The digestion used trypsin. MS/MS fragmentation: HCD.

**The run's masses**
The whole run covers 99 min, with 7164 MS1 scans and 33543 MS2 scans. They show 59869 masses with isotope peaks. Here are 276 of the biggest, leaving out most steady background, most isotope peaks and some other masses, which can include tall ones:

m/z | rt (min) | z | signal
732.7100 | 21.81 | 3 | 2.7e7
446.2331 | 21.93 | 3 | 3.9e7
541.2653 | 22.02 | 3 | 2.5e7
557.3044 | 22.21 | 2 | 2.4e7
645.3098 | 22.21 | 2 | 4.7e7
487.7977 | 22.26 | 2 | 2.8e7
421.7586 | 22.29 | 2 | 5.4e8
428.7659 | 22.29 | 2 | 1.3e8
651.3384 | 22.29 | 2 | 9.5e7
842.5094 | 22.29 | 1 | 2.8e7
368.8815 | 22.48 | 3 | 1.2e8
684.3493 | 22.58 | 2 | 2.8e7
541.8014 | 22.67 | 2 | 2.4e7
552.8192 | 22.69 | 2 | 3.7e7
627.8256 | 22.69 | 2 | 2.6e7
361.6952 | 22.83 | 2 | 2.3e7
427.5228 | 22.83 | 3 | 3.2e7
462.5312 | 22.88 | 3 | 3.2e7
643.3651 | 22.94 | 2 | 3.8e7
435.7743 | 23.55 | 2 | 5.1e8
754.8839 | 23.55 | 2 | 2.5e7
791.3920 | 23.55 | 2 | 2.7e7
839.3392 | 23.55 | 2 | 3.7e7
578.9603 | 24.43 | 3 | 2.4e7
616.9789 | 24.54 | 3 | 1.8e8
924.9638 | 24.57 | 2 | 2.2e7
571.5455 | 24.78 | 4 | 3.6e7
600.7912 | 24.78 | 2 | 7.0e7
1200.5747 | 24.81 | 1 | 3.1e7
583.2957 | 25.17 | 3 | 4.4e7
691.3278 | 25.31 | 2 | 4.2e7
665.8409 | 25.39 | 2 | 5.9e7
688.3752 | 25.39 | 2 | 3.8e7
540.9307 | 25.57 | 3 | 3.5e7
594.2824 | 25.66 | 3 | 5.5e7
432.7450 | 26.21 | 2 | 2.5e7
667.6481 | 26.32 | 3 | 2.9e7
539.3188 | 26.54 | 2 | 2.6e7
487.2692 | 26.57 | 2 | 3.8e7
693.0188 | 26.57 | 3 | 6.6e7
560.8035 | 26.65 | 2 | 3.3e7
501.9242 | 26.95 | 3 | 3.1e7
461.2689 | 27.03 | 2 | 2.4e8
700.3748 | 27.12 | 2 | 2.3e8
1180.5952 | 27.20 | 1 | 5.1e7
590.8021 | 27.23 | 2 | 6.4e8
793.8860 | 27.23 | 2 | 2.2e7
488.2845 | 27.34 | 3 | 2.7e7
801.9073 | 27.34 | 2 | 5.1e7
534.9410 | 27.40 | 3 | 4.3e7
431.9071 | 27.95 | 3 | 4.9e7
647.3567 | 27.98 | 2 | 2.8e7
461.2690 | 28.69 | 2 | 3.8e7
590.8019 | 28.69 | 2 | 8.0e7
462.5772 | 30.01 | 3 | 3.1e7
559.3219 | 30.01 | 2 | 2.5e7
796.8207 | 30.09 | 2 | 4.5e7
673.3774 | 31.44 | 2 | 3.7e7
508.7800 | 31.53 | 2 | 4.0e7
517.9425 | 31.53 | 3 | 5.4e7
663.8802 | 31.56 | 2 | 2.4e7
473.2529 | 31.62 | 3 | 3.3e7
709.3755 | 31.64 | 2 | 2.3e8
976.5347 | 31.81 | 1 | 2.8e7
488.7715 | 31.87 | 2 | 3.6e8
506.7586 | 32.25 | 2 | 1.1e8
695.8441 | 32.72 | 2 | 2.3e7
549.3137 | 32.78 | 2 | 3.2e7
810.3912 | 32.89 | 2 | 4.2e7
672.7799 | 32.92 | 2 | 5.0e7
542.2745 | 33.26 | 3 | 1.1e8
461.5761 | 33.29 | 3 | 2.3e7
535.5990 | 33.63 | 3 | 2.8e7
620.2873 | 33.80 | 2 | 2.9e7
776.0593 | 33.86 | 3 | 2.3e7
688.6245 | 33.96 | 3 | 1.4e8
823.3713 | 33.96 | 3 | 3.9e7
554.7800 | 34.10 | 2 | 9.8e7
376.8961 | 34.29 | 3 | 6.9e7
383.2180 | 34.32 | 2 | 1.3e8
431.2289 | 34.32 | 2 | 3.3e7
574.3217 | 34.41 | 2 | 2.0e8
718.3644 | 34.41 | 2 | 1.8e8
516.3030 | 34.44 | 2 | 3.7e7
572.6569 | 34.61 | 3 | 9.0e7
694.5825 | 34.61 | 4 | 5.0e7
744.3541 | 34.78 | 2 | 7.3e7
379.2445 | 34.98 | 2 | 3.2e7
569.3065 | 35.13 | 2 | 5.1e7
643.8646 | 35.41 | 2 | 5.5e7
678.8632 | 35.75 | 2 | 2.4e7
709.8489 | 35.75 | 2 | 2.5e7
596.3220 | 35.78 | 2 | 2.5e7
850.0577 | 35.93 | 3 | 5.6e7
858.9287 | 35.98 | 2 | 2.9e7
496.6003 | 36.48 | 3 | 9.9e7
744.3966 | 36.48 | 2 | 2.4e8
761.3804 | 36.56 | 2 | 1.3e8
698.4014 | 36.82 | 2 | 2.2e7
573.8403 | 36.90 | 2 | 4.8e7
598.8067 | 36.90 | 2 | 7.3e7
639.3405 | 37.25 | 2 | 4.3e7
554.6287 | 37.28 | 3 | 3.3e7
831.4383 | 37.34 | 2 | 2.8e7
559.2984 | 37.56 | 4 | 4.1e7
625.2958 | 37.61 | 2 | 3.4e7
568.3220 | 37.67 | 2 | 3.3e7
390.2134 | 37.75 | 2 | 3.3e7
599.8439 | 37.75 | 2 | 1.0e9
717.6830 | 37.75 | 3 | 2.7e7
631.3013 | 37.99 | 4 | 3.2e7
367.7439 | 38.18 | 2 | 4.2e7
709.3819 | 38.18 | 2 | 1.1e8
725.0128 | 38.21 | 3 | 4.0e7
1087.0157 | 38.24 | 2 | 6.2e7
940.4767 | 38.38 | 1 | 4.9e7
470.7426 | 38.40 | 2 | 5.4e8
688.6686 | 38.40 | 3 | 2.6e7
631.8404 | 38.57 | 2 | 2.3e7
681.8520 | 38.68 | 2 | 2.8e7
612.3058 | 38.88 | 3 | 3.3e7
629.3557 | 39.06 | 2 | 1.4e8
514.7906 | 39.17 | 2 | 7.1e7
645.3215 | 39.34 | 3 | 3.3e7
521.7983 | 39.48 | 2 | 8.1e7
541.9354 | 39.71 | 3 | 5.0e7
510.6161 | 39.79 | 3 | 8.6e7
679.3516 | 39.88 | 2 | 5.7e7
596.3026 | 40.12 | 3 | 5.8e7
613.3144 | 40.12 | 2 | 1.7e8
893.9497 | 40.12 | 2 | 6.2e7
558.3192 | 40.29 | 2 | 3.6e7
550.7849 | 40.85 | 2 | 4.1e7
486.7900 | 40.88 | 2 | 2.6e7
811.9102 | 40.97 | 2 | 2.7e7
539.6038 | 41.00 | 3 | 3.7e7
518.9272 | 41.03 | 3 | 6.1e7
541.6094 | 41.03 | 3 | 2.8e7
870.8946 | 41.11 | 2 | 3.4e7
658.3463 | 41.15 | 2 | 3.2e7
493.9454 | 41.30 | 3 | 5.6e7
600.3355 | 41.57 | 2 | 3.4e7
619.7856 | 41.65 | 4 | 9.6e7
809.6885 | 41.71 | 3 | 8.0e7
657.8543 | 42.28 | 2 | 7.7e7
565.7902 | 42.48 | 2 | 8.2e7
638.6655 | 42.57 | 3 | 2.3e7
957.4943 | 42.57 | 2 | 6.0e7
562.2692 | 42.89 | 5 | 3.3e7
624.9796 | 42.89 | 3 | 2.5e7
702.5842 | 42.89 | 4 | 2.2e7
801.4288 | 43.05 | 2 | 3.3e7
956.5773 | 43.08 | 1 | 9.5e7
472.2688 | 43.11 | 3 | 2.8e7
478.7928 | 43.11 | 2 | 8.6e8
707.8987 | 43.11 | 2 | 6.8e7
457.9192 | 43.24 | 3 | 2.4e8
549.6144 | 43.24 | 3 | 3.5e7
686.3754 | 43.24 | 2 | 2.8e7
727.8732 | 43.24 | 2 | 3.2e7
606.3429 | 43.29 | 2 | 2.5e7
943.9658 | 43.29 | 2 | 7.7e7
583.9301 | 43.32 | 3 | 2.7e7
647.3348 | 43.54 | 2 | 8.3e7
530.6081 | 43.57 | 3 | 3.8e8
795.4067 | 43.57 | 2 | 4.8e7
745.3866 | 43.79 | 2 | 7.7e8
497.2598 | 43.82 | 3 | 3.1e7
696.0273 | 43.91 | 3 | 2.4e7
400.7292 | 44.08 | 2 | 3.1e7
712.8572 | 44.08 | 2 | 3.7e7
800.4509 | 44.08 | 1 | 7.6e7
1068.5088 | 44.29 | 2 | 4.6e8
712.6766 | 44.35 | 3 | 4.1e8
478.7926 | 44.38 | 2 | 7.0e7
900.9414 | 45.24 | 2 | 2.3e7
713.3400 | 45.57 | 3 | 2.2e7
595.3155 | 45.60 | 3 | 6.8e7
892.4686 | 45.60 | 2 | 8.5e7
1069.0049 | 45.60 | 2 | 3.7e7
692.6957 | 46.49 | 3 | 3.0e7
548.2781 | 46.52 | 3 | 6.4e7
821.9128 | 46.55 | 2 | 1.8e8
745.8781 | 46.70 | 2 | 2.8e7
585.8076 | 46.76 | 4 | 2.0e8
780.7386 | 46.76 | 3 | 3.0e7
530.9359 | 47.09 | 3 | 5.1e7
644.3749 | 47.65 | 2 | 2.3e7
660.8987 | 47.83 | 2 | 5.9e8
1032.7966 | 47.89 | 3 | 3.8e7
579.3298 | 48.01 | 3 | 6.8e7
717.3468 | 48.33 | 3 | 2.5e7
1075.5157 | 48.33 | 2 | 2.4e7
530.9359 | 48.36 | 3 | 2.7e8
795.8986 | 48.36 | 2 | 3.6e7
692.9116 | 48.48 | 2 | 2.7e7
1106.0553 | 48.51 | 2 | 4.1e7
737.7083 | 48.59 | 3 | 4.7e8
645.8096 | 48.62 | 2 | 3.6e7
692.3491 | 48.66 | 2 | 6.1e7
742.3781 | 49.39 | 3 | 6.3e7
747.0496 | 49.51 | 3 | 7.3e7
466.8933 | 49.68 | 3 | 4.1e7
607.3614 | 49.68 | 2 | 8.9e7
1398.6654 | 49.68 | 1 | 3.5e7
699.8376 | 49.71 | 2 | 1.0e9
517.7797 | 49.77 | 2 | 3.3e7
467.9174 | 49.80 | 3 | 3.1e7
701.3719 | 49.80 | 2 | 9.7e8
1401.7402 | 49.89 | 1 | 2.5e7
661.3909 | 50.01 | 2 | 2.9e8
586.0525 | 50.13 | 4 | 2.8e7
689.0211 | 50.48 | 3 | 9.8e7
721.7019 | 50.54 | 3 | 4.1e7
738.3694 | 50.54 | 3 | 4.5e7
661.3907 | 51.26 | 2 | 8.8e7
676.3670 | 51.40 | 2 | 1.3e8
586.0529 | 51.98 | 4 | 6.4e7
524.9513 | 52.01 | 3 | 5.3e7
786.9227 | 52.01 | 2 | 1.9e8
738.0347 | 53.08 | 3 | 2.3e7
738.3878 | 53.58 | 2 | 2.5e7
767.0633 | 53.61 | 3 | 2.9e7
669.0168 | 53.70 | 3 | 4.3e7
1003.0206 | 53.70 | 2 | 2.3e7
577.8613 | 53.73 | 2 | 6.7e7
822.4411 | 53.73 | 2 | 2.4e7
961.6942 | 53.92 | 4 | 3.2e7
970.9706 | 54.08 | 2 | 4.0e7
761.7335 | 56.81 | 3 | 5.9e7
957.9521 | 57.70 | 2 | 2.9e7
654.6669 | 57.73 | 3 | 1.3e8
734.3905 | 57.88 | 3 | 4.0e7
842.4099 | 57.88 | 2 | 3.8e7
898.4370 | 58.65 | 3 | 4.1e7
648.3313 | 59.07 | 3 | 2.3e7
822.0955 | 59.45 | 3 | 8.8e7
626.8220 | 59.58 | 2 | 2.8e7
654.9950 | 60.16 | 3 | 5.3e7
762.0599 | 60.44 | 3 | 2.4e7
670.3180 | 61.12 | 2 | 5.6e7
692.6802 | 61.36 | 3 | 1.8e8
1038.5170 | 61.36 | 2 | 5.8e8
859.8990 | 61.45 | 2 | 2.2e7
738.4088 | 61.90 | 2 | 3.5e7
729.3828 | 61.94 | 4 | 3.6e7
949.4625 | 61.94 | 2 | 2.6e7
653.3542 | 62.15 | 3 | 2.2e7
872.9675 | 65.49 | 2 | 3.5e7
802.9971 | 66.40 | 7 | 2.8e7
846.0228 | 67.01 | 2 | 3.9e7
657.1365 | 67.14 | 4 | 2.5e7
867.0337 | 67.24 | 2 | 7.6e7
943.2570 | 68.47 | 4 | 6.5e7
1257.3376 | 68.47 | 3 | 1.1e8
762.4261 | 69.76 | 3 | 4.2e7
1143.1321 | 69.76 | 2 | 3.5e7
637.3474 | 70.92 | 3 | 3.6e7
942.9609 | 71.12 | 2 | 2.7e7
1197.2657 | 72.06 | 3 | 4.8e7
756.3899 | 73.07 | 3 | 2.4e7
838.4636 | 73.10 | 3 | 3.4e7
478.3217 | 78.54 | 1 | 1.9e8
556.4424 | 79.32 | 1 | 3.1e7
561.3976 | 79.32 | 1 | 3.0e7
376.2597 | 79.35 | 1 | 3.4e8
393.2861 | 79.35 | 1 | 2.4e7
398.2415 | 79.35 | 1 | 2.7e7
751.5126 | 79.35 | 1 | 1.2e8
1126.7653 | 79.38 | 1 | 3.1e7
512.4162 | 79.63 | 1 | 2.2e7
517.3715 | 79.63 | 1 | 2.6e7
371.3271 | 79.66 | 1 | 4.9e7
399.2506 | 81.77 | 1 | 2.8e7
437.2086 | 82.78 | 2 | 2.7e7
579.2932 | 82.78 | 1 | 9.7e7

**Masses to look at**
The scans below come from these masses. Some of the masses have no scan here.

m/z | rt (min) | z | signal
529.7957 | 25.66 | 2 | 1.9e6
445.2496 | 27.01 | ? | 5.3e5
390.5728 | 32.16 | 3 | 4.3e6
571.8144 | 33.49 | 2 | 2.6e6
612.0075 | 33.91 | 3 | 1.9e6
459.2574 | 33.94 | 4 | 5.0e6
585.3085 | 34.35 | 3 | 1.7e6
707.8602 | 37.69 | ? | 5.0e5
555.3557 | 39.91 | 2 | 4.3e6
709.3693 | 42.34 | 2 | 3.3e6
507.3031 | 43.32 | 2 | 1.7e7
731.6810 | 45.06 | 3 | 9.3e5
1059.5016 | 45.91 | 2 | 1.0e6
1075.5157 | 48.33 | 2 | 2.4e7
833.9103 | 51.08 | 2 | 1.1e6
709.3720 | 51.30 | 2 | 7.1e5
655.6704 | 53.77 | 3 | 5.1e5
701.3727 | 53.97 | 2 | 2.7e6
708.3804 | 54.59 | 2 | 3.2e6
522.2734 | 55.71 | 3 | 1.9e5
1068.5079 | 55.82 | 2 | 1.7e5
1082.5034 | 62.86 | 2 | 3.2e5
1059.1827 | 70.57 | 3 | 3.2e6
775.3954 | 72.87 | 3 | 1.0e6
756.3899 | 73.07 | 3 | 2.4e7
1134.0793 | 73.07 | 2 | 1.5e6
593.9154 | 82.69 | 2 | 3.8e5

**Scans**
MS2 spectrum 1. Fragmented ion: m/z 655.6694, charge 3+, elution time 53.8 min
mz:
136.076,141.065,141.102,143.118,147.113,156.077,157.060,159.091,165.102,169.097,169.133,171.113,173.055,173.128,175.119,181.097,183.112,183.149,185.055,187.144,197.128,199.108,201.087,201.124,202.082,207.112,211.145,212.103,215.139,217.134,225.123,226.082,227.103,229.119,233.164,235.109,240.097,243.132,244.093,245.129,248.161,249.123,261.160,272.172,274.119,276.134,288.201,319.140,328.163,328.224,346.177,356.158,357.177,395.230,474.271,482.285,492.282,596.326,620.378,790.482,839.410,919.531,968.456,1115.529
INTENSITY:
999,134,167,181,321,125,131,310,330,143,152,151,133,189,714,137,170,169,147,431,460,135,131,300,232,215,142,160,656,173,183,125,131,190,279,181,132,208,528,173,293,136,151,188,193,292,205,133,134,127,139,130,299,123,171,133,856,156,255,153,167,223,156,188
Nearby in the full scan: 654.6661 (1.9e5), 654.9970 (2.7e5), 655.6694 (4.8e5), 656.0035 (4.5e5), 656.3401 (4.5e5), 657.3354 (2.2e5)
Marked peaks:
147.113	y1
248.161	y2
395.230	y3
492.282	y4
620.378	y5
790.482	y7
919.531	y8
173.055	b2
474.271	y4-H2O
Rank 1: GDFQELDQIEAVKPFTK
Est. probability: 0.99

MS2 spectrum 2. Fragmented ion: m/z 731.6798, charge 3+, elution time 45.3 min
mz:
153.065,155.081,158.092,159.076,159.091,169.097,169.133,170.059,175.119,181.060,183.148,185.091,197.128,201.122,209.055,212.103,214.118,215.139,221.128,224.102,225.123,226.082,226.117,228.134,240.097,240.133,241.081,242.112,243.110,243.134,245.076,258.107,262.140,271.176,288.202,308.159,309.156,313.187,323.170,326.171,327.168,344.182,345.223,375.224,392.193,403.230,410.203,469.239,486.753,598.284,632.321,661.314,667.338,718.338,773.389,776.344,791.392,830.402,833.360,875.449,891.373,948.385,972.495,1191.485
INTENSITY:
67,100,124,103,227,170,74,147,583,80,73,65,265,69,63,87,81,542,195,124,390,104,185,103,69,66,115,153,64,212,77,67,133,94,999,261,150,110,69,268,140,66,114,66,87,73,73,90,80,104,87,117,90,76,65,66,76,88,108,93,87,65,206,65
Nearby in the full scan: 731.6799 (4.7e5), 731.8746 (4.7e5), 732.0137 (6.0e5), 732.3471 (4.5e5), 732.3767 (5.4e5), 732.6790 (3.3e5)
Marked peaks:
175.119	y1
288.202	y2
403.230	y3
661.314	y5
776.344	y6
891.373	y7
158.092	y1-NH3
271.176	y2-NH3
667.338	b7-H2O
830.402	b8-H2O
226.117	int(PAG)
327.168	int(PAGT)
Rank 1: (cam)-IPAGTTSYLVNQDDEEDLR
Est. probability: 0.15
Could also be: (cam)-LPAGTTSYLVNQDDEEDLR, probability 0.15
Mass alone cannot separate the I and L versions.

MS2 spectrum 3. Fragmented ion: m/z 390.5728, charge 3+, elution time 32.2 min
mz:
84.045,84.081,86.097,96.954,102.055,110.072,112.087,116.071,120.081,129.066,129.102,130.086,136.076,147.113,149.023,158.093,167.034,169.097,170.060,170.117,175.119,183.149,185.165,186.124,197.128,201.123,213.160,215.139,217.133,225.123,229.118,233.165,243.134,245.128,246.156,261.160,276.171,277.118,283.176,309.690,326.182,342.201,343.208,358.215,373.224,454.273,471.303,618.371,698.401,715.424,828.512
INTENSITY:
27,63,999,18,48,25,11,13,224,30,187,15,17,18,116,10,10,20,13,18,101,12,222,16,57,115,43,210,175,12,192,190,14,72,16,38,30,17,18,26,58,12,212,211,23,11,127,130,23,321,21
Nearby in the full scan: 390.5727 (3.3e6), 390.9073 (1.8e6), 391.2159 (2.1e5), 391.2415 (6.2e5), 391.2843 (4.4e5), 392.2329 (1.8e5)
Marked peaks:
175.119	y1
246.156	y2
343.208	y3
471.303	y4
618.371	y5
309.690	y5++
715.424	y6
358.215	y6++
828.512	y7
213.160	b2
342.201	b3
158.093	y1-NH3
326.182	y3-NH3
454.273	y4-NH3
698.401	y6-NH3
185.165	a2
169.097	int(PA)
201.123	int(VE-CO)
215.139	int(EI-CO)
217.133	int(PF-CO)
225.123	int(EI-H2O)
229.118	int(VE)
243.134	int(EI)
245.128	int(PF)
276.171	int(FK)
373.224	int(PFK)
84.045	imm. E-H2O
84.081	imm. K-NH3
86.097	imm. L/I
102.055	imm. E
112.087	imm. R-NH3
120.081	imm. F
Rank 1: LVEIPFKPAR
Est. probability: 0.99

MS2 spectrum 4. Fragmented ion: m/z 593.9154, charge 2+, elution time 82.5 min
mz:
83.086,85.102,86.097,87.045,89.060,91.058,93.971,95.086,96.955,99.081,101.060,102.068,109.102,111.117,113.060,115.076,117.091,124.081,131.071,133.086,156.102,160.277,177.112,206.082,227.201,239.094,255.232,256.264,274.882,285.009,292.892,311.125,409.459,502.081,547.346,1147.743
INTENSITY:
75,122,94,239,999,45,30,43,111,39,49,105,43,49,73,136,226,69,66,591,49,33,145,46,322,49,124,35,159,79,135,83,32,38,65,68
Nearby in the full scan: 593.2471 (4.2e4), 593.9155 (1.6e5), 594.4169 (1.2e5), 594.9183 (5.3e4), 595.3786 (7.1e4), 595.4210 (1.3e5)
Marked peaks: nothing assigned
Rank 1: unidentified

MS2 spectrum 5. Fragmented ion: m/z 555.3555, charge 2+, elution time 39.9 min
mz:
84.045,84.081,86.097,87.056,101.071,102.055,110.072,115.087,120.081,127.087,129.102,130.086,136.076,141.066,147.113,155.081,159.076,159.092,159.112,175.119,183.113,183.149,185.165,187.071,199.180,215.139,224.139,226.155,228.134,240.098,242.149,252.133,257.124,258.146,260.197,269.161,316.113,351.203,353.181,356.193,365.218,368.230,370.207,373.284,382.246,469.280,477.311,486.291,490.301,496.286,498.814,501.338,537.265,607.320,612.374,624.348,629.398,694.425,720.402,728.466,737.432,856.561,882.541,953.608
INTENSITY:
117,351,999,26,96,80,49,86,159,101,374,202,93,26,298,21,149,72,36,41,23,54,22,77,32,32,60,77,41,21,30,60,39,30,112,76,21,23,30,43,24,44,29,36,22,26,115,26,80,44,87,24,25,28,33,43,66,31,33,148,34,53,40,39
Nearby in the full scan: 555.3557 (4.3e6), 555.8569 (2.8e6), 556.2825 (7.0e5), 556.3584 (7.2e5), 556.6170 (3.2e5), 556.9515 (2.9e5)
Marked peaks: nothing assigned
Rank 1: unidentified

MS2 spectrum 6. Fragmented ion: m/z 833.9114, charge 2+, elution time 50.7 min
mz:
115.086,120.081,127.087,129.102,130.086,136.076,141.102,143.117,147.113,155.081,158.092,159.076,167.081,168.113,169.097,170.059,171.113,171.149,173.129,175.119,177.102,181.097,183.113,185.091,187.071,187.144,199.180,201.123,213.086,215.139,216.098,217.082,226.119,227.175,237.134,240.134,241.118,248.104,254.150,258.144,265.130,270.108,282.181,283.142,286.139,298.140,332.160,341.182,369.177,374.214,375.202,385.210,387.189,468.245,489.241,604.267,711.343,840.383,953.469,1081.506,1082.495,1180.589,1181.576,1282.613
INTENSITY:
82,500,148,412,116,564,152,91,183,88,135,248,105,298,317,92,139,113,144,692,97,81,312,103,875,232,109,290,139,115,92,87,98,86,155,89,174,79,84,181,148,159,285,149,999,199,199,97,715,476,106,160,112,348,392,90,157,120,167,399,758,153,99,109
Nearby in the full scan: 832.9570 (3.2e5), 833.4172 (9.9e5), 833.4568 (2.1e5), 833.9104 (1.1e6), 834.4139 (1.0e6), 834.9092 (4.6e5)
Marked peaks:
175.119	y1
374.214	y3
489.241	y4
1081.506	y9
187.071	b2
286.139	b3
385.210	b4
158.092	y1-NH3
468.245	b5-H2O
159.076	a2
258.144	a3
141.102	int(PA-CO)
143.117	int(AV-CO)
169.097	int(PA)
171.113	int(AV)
173.129	int(VT-CO)
183.113	int(VT-H2O)
201.123	int(VT)
332.160	int(PAY)
120.081	imm. F
136.076	imm. Y
Rank 1: DAVVTVPAYFNDAQR isolated at M+1
Est. probability: 0.75

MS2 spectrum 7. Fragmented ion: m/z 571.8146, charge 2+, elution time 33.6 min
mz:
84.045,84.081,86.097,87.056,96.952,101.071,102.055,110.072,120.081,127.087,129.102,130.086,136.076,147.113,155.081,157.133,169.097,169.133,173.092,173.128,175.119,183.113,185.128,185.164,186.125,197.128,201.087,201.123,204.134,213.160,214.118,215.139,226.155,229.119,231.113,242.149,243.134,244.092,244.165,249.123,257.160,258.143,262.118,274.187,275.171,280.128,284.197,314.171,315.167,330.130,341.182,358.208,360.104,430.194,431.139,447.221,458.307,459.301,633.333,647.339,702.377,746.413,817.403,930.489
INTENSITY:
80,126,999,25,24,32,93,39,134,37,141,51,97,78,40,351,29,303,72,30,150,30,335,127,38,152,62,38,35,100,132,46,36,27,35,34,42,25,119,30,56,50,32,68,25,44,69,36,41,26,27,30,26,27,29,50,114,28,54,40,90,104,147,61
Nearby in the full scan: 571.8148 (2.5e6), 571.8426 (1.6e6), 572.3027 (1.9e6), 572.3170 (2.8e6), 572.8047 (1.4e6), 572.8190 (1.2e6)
Marked peaks:
147.113	y1
244.165	y2
358.208	y3
633.333	y6
746.413	y7
201.087	b2
129.102	y1-H2O
130.086	y1-NH3
226.155	y2-H2O
341.182	y3-NH3
280.128	b3-H2O
102.055	a1
173.092	a2
242.149	int(IGA)
84.045	imm. E-H2O
84.081	imm. K-NH3
86.097	imm. L/I
87.056	imm. N
120.081	imm. F
Rank 1: EAPVIGAFNPK
Est. probability: 0.99

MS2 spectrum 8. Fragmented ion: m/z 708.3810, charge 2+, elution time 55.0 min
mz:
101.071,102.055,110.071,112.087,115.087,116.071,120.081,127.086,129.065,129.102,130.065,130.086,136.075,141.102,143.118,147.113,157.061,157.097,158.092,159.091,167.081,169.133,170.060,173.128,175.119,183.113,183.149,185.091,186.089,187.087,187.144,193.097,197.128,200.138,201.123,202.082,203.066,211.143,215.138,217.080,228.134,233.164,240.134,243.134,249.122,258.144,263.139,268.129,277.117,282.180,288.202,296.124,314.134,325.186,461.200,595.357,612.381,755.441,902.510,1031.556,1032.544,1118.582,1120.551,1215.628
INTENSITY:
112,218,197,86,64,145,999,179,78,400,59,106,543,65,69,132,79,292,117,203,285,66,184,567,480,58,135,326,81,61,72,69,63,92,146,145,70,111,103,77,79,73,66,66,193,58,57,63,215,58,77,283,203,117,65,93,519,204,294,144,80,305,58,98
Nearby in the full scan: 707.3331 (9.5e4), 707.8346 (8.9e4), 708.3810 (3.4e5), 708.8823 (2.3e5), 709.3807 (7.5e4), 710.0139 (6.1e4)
Marked peaks:
175.119	y1
288.202	y2
612.381	y5
755.441	y6
902.510	y7
1031.556	y8
1118.582	y9
1215.628	y10
201.123	b2
158.092	y1-NH3
595.357	y5-NH3
183.113	b2-H2O
173.128	a2
296.124	int(PSE-H2O)
314.134	int(PSE)
325.186	int(PIN)
461.200	int(PSEF)
102.055	imm. E
112.087	imm. R-NH3
120.081	imm. F
Rank 1: SLPSEFE(me)PINLR
Est. probability: 0.90

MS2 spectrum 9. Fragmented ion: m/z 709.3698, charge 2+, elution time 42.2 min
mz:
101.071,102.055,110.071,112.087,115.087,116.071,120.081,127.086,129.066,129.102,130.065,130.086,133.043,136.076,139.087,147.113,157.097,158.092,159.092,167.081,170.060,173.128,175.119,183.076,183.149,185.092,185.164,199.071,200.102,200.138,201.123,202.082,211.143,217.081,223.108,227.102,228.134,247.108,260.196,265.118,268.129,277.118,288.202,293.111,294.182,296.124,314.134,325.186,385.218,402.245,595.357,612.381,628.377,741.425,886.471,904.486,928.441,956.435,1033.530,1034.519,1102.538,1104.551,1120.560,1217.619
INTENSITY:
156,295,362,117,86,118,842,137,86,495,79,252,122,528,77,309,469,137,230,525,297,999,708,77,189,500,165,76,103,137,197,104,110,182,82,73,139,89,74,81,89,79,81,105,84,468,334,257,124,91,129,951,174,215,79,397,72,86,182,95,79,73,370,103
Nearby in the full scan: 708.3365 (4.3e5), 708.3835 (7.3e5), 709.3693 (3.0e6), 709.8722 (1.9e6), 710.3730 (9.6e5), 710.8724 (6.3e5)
Marked peaks: nothing assigned
Rank 1: unidentified

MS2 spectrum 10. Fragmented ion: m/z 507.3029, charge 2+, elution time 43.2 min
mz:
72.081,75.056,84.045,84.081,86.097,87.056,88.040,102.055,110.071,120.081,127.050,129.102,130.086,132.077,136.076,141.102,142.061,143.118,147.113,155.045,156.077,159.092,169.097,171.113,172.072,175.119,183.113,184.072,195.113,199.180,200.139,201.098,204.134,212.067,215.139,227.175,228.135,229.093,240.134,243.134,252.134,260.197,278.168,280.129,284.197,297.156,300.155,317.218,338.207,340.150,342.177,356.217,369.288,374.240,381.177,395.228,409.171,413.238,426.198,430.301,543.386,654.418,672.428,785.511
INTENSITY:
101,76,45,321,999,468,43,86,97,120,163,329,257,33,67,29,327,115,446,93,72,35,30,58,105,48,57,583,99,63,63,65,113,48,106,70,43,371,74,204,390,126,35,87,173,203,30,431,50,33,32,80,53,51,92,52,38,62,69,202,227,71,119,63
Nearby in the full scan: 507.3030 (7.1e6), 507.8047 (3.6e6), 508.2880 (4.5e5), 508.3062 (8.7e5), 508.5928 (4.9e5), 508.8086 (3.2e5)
Marked peaks:
147.113	y1
260.197	y2
317.218	y3
430.301	y4
543.386	y5
672.428	y6
785.511	y7
229.093	b2
342.177	b3
129.102	y1-H2O
130.086	y1-NH3
654.418	y6-H2O
212.067	b2-NH3
87.056	a1
201.098	a2
143.118	int(LG-CO)
171.113	int(LG)
199.180	int(LL-CO)
200.139	int(NL-CO)
215.139	int(LE-CO)
227.175	int(LL)
228.135	int(NL)
243.134	int(LE)
284.197	int(LLG)
338.207	int(LEL-H2O)
356.217	int(LEL)
413.238	int(ELLG)
84.045	imm. E-H2O
84.081	imm. K-NH3
86.097	imm. L/I
102.055	imm. E
Rank 1: (cam)-GNLELLGLK
Est. probability: 0.70

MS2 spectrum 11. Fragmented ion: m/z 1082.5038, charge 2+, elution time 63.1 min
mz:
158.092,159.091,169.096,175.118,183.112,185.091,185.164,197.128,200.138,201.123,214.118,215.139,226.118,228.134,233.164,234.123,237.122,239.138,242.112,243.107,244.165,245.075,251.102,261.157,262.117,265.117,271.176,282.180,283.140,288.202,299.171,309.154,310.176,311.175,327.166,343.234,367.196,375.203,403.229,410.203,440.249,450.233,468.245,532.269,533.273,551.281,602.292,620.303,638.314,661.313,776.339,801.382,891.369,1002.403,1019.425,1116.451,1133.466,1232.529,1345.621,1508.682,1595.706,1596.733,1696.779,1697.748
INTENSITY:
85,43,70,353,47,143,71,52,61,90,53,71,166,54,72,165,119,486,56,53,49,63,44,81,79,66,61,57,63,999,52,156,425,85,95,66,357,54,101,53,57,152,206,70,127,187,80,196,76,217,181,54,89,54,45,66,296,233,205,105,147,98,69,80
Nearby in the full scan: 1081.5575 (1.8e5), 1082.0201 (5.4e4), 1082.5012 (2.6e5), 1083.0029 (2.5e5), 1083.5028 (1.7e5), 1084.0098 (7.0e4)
Marked peaks:
175.118	y1
288.202	y2
403.229	y3
532.269	y4
661.313	y5
776.339	y6
891.369	y7
1019.425	y8
1133.466	y9
1232.529	y10
1345.621	y11
1508.682	y12
1595.706	y13
239.138	b2
310.176	b3
367.196	b4
468.245	b5
158.092	y1-NH3
271.176	y2-NH3
1002.403	y8-NH3
1116.451	y9-NH3
450.233	b5-H2O
551.281	b6-H2O
638.314	b7-H2O
801.382	b8-H2O
282.180	a3
440.249	a5
169.096	int(PA)
214.118	int(VN)
226.118	int(PAG)
243.107	int(NQ)
245.075	int(DE)
251.102	int(SY)
327.166	int(PAGT)
Rank 1: (fo)-IPAGTTSYLVNQDDEEDLR
Est. probability: 0.45
Could also be: (fo)-LPAGTTSYLVNQDDEEDLR, probability 0.45
Mass alone cannot separate the I and L versions.

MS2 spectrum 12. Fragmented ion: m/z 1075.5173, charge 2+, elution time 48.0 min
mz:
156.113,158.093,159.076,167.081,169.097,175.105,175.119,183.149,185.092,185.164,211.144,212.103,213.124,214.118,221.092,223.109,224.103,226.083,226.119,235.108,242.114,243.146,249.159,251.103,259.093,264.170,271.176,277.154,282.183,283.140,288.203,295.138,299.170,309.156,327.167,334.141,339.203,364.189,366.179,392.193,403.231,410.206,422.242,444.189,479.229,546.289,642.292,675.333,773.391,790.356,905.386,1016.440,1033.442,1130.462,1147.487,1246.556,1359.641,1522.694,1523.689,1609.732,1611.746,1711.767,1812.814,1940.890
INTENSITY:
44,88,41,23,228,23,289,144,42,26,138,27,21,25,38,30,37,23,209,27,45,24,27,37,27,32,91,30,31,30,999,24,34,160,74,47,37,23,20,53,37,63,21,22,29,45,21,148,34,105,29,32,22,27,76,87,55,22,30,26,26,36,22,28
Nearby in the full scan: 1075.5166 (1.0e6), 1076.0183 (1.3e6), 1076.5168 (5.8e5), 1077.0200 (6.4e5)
Marked peaks:
175.119	y1
288.203	y2
403.231	y3
546.289	y4
675.333	y5
790.356	y6
905.386	y7
1033.442	y8
1147.487	y9
1246.556	y10
1359.641	y11
1522.694	y12
1609.732	y13
211.144	b2
282.183	b3
339.203	b4
158.093	y1-NH3
271.176	y2-NH3
1130.462	y9-NH3
264.170	b3-H2O
422.242	b5-H2O
773.391	b8-H2O
183.149	a2
159.076	int(GT)
169.097	int(PA)
214.118	int(VN)
223.109	int(SY-CO)
226.119	int(PAG)
249.159	int(YL-CO)
251.103	int(SY)
259.093	int(E(me)D)
277.154	int(YL)
327.167	int(PAGT)
364.189	int(SYL)
1523.689	y12 M+1
Rank 1: IPAGTTSYLVNQDDEE(me)DLR
Est. probability: 0.45
Could also be: LPAGTTSYLVNQDDEE(me)DLR, probability 0.45
Mass alone cannot separate the I and L versions.

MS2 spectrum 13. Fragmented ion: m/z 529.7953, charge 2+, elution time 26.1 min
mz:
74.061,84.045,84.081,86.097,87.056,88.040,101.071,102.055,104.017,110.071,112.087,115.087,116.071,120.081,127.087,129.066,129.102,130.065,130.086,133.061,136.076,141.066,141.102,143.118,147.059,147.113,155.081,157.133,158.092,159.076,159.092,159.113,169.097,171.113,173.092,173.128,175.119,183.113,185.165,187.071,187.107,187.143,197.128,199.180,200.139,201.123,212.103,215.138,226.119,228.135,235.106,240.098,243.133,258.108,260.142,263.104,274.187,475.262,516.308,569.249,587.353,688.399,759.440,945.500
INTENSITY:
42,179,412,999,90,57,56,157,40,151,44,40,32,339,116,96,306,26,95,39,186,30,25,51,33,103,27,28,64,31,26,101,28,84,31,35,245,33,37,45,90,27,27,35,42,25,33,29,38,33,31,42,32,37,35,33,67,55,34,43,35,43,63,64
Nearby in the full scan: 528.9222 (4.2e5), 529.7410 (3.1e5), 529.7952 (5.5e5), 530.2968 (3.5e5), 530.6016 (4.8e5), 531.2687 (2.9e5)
Marked peaks:
175.119	y1
274.187	y2
516.308	y4
587.353	y5
688.399	y6
759.440	y7
945.500	y9
171.113	b2
158.092	y1-NH3
143.118	a2
240.098	int(GEA-H2O)
258.108	int(GEA)
74.061	imm. T
84.045	imm. E-H2O
86.097	imm. L/I
102.055	imm. E
112.087	imm. R-NH3
Rank 1: IGEATALEVR
Est. probability: 0.99

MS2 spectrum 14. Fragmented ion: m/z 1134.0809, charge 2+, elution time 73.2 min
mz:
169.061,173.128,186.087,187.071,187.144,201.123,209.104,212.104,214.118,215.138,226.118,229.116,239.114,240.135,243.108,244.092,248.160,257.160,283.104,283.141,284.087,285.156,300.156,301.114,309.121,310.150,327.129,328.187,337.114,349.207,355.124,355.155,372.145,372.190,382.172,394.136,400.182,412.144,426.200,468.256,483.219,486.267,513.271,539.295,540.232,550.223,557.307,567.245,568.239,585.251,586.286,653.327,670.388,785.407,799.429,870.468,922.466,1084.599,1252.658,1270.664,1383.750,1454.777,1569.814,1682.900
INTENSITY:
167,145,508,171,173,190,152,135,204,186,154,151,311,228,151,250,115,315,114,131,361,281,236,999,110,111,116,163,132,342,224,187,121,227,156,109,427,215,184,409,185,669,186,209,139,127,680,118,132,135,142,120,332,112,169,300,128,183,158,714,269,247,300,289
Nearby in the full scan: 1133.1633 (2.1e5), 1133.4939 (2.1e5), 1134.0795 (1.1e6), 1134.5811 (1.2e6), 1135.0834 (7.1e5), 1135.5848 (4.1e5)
Marked peaks:
248.160	y2
349.207	y3
486.267	y4
557.307	y5
670.388	y6
799.429	y7
870.468	y8
1084.599	y10
1270.664	y12
1383.750	y13
1454.777	y14
1569.814	y15
785.407	y15++
1682.900	y16
186.087	b2
301.114	b3
468.256	y4-H2O
539.295	y5-H2O
1252.658	y12-H2O
169.061	b2-NH3
283.104	b3-H2O
284.087	b3-NH3
355.124	b4-NH3
412.144	b5-NH3
568.239	b7-NH3
187.071	int(DA)
187.144	int(TI-CO)
201.123	int(LD-CO)
209.104	int(AH)
214.118	int(GGV)
215.138	int(TI)
229.116	int(LD)
239.114	int(HT)
244.092	int(QD)
285.156	int(AGGV)
300.156	int(LDA)
310.150	int(AHT)
328.187	int(VLD)
Rank 1: GQDAGGVLDAIGETIAEIAHTTK
Est. probability: 0.99

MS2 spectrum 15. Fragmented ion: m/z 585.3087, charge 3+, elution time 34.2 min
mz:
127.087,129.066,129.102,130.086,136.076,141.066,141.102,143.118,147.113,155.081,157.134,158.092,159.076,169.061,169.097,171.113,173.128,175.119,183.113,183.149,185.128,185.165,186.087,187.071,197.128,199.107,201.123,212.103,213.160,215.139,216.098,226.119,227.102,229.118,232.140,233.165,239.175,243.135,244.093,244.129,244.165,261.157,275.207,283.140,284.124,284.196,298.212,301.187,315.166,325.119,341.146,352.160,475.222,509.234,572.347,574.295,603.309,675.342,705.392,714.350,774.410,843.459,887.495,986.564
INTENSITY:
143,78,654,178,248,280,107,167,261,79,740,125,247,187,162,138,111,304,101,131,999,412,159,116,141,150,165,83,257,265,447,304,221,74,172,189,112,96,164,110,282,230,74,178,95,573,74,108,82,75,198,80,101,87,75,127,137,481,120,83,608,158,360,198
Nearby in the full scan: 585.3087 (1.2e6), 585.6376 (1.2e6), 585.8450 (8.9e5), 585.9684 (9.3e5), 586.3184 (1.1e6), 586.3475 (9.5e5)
Marked peaks:
147.113	y1
275.207	y2
705.392	y6
186.087	b2
283.140	b3
129.102	y1-H2O
130.086	y1-NH3
169.061	b2-NH3
158.092	a2
Rank 1: ANPENPAIELGPEFKK
Est. probability: 0.90

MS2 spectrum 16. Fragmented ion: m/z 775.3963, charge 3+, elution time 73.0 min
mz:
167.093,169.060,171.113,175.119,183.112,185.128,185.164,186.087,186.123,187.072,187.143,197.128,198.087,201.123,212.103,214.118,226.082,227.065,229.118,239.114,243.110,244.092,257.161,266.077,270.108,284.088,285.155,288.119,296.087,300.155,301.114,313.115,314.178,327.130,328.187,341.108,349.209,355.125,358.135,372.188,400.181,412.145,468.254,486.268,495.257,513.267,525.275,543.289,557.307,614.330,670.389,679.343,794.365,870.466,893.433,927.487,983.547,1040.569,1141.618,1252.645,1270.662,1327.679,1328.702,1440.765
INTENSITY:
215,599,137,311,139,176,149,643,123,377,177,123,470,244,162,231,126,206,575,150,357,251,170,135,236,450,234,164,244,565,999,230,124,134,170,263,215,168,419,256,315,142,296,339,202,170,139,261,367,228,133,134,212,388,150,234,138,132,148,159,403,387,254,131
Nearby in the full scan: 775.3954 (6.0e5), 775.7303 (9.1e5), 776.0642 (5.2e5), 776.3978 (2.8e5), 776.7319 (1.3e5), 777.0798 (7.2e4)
Marked peaks: nothing assigned
Rank 1: unknown

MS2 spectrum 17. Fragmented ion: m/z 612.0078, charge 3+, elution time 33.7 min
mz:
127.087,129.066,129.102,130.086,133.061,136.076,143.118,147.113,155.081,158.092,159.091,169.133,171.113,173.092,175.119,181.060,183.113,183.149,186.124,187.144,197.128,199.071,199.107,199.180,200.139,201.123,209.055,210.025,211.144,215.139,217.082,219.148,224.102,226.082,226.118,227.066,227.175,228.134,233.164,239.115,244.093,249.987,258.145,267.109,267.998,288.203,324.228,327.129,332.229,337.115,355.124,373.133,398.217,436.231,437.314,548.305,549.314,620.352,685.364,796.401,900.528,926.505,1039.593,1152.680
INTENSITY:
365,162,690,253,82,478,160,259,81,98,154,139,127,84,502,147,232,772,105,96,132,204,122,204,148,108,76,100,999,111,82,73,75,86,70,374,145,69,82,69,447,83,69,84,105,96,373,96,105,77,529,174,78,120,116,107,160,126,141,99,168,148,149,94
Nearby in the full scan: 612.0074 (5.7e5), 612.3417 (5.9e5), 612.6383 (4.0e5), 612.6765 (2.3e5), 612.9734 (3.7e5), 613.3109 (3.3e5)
Marked peaks:
147.113	y1
332.229	y3
548.305	y5
685.364	y6
926.505	y8
1039.593	y9
1152.680	y10
373.133	b3
129.102	y1-H2O
130.086	y1-NH3
796.401	y7-NH3
227.066	b2-H2O
355.124	b3-H2O
217.082	a2
324.228	int(PLI)
437.314	int(PLII)
Rank 1: EDQVPLIIIQHTDGKK
Est. probability: 0.99

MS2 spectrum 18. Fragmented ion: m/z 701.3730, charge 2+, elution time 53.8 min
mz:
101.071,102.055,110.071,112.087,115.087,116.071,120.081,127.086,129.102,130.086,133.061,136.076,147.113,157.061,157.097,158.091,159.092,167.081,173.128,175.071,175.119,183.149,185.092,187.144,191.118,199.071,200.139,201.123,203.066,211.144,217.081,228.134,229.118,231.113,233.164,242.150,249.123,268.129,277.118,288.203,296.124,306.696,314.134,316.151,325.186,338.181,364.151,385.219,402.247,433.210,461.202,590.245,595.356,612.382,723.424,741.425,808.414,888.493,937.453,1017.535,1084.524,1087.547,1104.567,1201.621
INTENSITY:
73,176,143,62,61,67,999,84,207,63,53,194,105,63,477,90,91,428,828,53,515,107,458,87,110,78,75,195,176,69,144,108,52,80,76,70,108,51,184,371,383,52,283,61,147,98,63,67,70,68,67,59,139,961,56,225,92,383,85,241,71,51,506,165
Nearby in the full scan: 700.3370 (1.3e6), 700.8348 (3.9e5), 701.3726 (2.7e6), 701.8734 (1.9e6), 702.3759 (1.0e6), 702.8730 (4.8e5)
Relative to scan 8, the neutral mass is about 14.02 Da lighter. Shared peaks include that scan's b2, y1, y2 and y5. Shifted by that mass: scan 8's y6 to 741.425, y7 to 888.493, y8 to 1017.535, y9 to 1104.567, y10 to 1201.621.
Marked peaks:
175.119	y1
288.203	y2
402.247	y3
612.382	y5
741.425	y6
888.493	y7
1017.535	y8
1104.567	y9
1201.621	y10
201.123	b2
158.091	y1-NH3
385.219	y3-NH3
595.356	y5-NH3
1087.547	y9-NH3
173.128	a2
157.097	int(PS-CO)
167.081	int(PS-H2O)
183.149	int(LP-CO)
185.092	int(PS)
199.071	int(SE-H2O)
200.139	int(IN-CO)
211.144	int(LP)
217.081	int(SE)
228.134	int(IN)
249.123	int(EF-CO)
277.118	int(EF)
296.124	int(PSE-H2O)
314.134	int(PSE)
325.186	int(PIN)
364.151	int(SEF)
461.202	int(PSEF)
590.245	int(PSEFE)
102.055	imm. E
112.087	imm. R-NH3
120.081	imm. F
Rank 1: SLPSEFEPINLR
Est. probability: 0.99

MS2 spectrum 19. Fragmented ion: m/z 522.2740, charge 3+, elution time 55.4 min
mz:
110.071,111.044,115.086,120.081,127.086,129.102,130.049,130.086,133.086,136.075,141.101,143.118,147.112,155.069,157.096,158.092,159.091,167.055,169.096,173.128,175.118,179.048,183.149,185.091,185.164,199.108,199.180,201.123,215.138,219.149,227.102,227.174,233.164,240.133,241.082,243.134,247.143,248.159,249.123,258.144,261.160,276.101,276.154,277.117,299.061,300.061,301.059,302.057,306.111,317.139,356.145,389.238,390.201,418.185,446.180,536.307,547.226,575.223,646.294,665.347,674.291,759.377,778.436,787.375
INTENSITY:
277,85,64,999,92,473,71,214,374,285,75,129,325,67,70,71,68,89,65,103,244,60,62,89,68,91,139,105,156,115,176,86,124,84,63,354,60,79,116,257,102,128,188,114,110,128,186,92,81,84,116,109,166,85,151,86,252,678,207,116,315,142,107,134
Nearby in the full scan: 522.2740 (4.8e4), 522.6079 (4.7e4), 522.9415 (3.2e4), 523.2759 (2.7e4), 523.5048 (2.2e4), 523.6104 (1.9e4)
Marked peaks:
147.112	y1
276.154	y2
389.238	y3
536.307	y4
665.347	y5
778.436	y6
317.139	b2
446.180	b3
575.223	b4
674.291	b5
787.375	b6
129.102	y1-H2O
130.086	y1-NH3
258.144	y2-H2O
418.185	a3
547.226	a4
646.294	a5
759.377	a6
390.201	int(LEF)
120.081	imm. F
Rank 1: RC(cam)EEVLLEFIEK
Est. probability: 0.99

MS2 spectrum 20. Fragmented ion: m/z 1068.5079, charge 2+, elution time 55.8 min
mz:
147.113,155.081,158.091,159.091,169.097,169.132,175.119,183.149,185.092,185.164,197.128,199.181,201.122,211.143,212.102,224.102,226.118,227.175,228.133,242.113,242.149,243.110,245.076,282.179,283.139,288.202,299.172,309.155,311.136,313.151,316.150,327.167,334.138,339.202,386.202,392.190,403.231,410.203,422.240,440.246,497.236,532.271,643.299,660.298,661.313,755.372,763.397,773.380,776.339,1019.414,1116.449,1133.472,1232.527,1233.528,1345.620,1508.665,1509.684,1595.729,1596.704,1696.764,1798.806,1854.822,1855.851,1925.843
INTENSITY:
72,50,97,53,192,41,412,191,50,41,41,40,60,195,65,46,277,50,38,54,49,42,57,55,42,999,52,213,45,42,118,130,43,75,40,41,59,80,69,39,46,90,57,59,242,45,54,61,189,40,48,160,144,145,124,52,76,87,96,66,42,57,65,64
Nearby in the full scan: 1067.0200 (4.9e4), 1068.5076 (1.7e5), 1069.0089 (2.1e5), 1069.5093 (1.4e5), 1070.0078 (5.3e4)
Marked peaks:
175.119	y1
288.202	y2
403.231	y3
532.271	y4
661.313	y5
776.339	y6
1019.414	y8
1133.472	y9
1232.527	y10
1345.620	y11
1508.665	y12
1595.729	y13
1696.764	y14
1854.822	y16
1925.843	y17
211.143	b2
282.179	b3
339.202	b4
440.246	b5
158.091	y1-NH3
386.202	y3-NH3
643.299	y5-H2O
1116.449	y9-NH3
422.240	b5-H2O
773.380	b8-H2O
183.149	a2
169.097	int(PA)
226.118	int(PAG)
243.110	int(NQ)
245.076	int(DE)
327.167	int(PAGT)
1233.528	y10 M+1
Rank 1: IPAGTTSYLVNQDDEEDLR
Est. probability: 0.50
Could also be: LPAGTTSYLVNQDDEEDLR, probability 0.50
Mass alone cannot separate the I and L versions.

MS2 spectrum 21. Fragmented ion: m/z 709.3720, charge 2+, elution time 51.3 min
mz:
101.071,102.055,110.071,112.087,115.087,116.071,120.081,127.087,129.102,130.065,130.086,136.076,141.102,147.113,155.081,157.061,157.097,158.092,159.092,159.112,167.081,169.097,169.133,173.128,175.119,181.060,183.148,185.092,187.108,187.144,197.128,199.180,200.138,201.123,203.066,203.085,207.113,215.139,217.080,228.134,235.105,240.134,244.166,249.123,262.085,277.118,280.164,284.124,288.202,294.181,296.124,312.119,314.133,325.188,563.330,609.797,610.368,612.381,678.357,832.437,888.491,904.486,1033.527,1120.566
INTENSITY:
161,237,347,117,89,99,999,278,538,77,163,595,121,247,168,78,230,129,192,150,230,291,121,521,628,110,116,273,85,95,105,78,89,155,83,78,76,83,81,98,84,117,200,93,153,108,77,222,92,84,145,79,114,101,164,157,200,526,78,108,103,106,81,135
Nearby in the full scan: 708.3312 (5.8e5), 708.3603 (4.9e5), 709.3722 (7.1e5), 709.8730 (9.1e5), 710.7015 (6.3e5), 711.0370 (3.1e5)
Marked peaks: nothing assigned
Rank 1: unassigned

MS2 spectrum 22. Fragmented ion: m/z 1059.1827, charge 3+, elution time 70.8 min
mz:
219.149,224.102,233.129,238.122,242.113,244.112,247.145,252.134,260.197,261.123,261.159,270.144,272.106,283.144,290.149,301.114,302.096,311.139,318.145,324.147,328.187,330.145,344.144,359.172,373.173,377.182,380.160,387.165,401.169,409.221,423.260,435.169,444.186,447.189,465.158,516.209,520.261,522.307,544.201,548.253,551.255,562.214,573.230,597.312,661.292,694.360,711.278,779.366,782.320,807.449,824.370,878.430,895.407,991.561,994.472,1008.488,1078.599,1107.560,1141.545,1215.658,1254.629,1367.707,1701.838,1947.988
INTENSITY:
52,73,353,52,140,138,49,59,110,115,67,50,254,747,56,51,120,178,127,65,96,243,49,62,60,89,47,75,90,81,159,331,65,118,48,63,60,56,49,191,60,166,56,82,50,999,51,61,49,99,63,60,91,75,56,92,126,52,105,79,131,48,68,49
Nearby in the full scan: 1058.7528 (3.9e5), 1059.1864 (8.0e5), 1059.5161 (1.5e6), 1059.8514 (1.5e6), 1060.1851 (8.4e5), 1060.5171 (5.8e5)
Marked peaks:
260.197	y2
423.260	y3
597.312	y4
694.360	y5
807.449	y6
991.561	y8
1078.599	y9
1215.658	y10
1701.838	y14
1947.988	y16
311.139	b2
380.160	b3-H2O
283.144	a2
224.102	int(SGP-H2O)
242.113	int(SGP)
301.114	int(AND)
302.096	int(GED)
318.145	int(GPY)
328.187	int(DVI)
344.144	int(EDV)
401.169	int(GEDV)
409.221	int(HSAL)
435.169	int(PC(pam)Y)
447.189	int(PYGE)
465.158	int(YGED)
548.253	int(IPC(pam)Y)
562.214	int(PYGED)
Rank 1: YFSGPYGEDVIFVANDWHSALIPC(pam)YLK
Est. probability: 0.40

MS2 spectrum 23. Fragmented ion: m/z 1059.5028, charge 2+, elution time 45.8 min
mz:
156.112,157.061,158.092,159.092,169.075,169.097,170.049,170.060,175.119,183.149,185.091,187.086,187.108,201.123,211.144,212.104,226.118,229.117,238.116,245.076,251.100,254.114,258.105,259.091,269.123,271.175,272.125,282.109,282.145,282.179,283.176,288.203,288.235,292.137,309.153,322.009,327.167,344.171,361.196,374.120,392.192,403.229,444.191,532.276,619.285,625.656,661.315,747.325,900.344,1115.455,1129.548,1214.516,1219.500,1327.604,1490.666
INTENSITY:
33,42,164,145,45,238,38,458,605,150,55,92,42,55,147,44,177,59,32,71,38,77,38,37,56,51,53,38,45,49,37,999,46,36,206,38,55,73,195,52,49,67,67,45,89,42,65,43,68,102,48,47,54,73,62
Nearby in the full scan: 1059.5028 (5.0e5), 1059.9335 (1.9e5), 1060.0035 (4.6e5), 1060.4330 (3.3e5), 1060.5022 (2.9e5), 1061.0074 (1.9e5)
Marked peaks:
175.119	y1
288.203	y2
403.229	y3
532.276	y4
661.315	y5
1115.455	y9
1214.516	y10
1327.604	y11
1490.666	y12
211.144	b2
282.179	b3
158.092	y1-NH3
271.175	y2-NH3
183.149	a2
169.097	int(PA)
201.123	int(DL-CO)
226.118	int(PAG)
229.117	int(DL)
245.076	int(DE)
251.100	int(SY)
259.091	int(EE)
327.167	int(PAGT)
374.120	int(DEE)
Rank 1: IPAGTTSYLVNQD(-h2o)DEEDLR
Est. probability: 0.30
Could also be: LPAGTTSYLVNQD(-h2o)DEEDLR, probability 0.30; IPAGTTSYLVNQDD(-h2o)EEDLR, probability 0.30

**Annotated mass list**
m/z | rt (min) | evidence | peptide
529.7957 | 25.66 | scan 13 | IGEATALEVR
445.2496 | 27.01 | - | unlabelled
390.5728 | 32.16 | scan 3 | LVEIPFKPAR
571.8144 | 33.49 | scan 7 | EAPVIGAFNPK
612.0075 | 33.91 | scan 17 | EDQVPLIIIQHTDGKK
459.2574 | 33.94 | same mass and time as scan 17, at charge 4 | EDQVPLIIIQHTDGKK
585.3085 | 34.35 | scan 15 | ANPENPAIELGPEFKK
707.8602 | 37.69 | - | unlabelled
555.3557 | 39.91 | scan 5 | unlabelled
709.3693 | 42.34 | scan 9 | unlabelled
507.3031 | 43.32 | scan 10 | (cam)-GNLELLGLK (uncertain)
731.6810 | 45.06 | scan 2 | (cam)-IPAGTTSYLVNQDDEEDLR (only a guess)
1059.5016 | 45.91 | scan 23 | IPAGTTSYLVNQD(-h2o)DEEDLR (site uncertain)
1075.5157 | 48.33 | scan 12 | IPAGTTSYLVNQDDEE(me)DLR (I or L uncertain)
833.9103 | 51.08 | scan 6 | DAVVTVPAYFNDAQR isolated at M+1 (uncertain)
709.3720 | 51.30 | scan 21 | unlabelled
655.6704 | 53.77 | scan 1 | GDFQELDQIEAVKPFTK
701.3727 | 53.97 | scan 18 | SLPSEFEPINLR
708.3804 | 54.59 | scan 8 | SLPSEFE(me)PINLR
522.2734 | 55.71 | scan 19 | RC(cam)EEVLLEFIEK
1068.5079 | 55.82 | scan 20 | IPAGTTSYLVNQDDEEDLR (I or L uncertain)
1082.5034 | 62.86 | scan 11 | (fo)-IPAGTTSYLVNQDDEEDLR (I or L uncertain)
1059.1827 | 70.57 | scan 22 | YFSGPYGEDVIFVANDWHSALIPC(pam)YLK (only a guess)
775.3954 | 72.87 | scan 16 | unlabelled
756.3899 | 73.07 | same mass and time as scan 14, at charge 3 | GQDAGGVLDAIGETIAEIAHTTK
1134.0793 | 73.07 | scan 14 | GQDAGGVLDAIGETIAEIAHTTK
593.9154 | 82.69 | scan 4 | unlabelled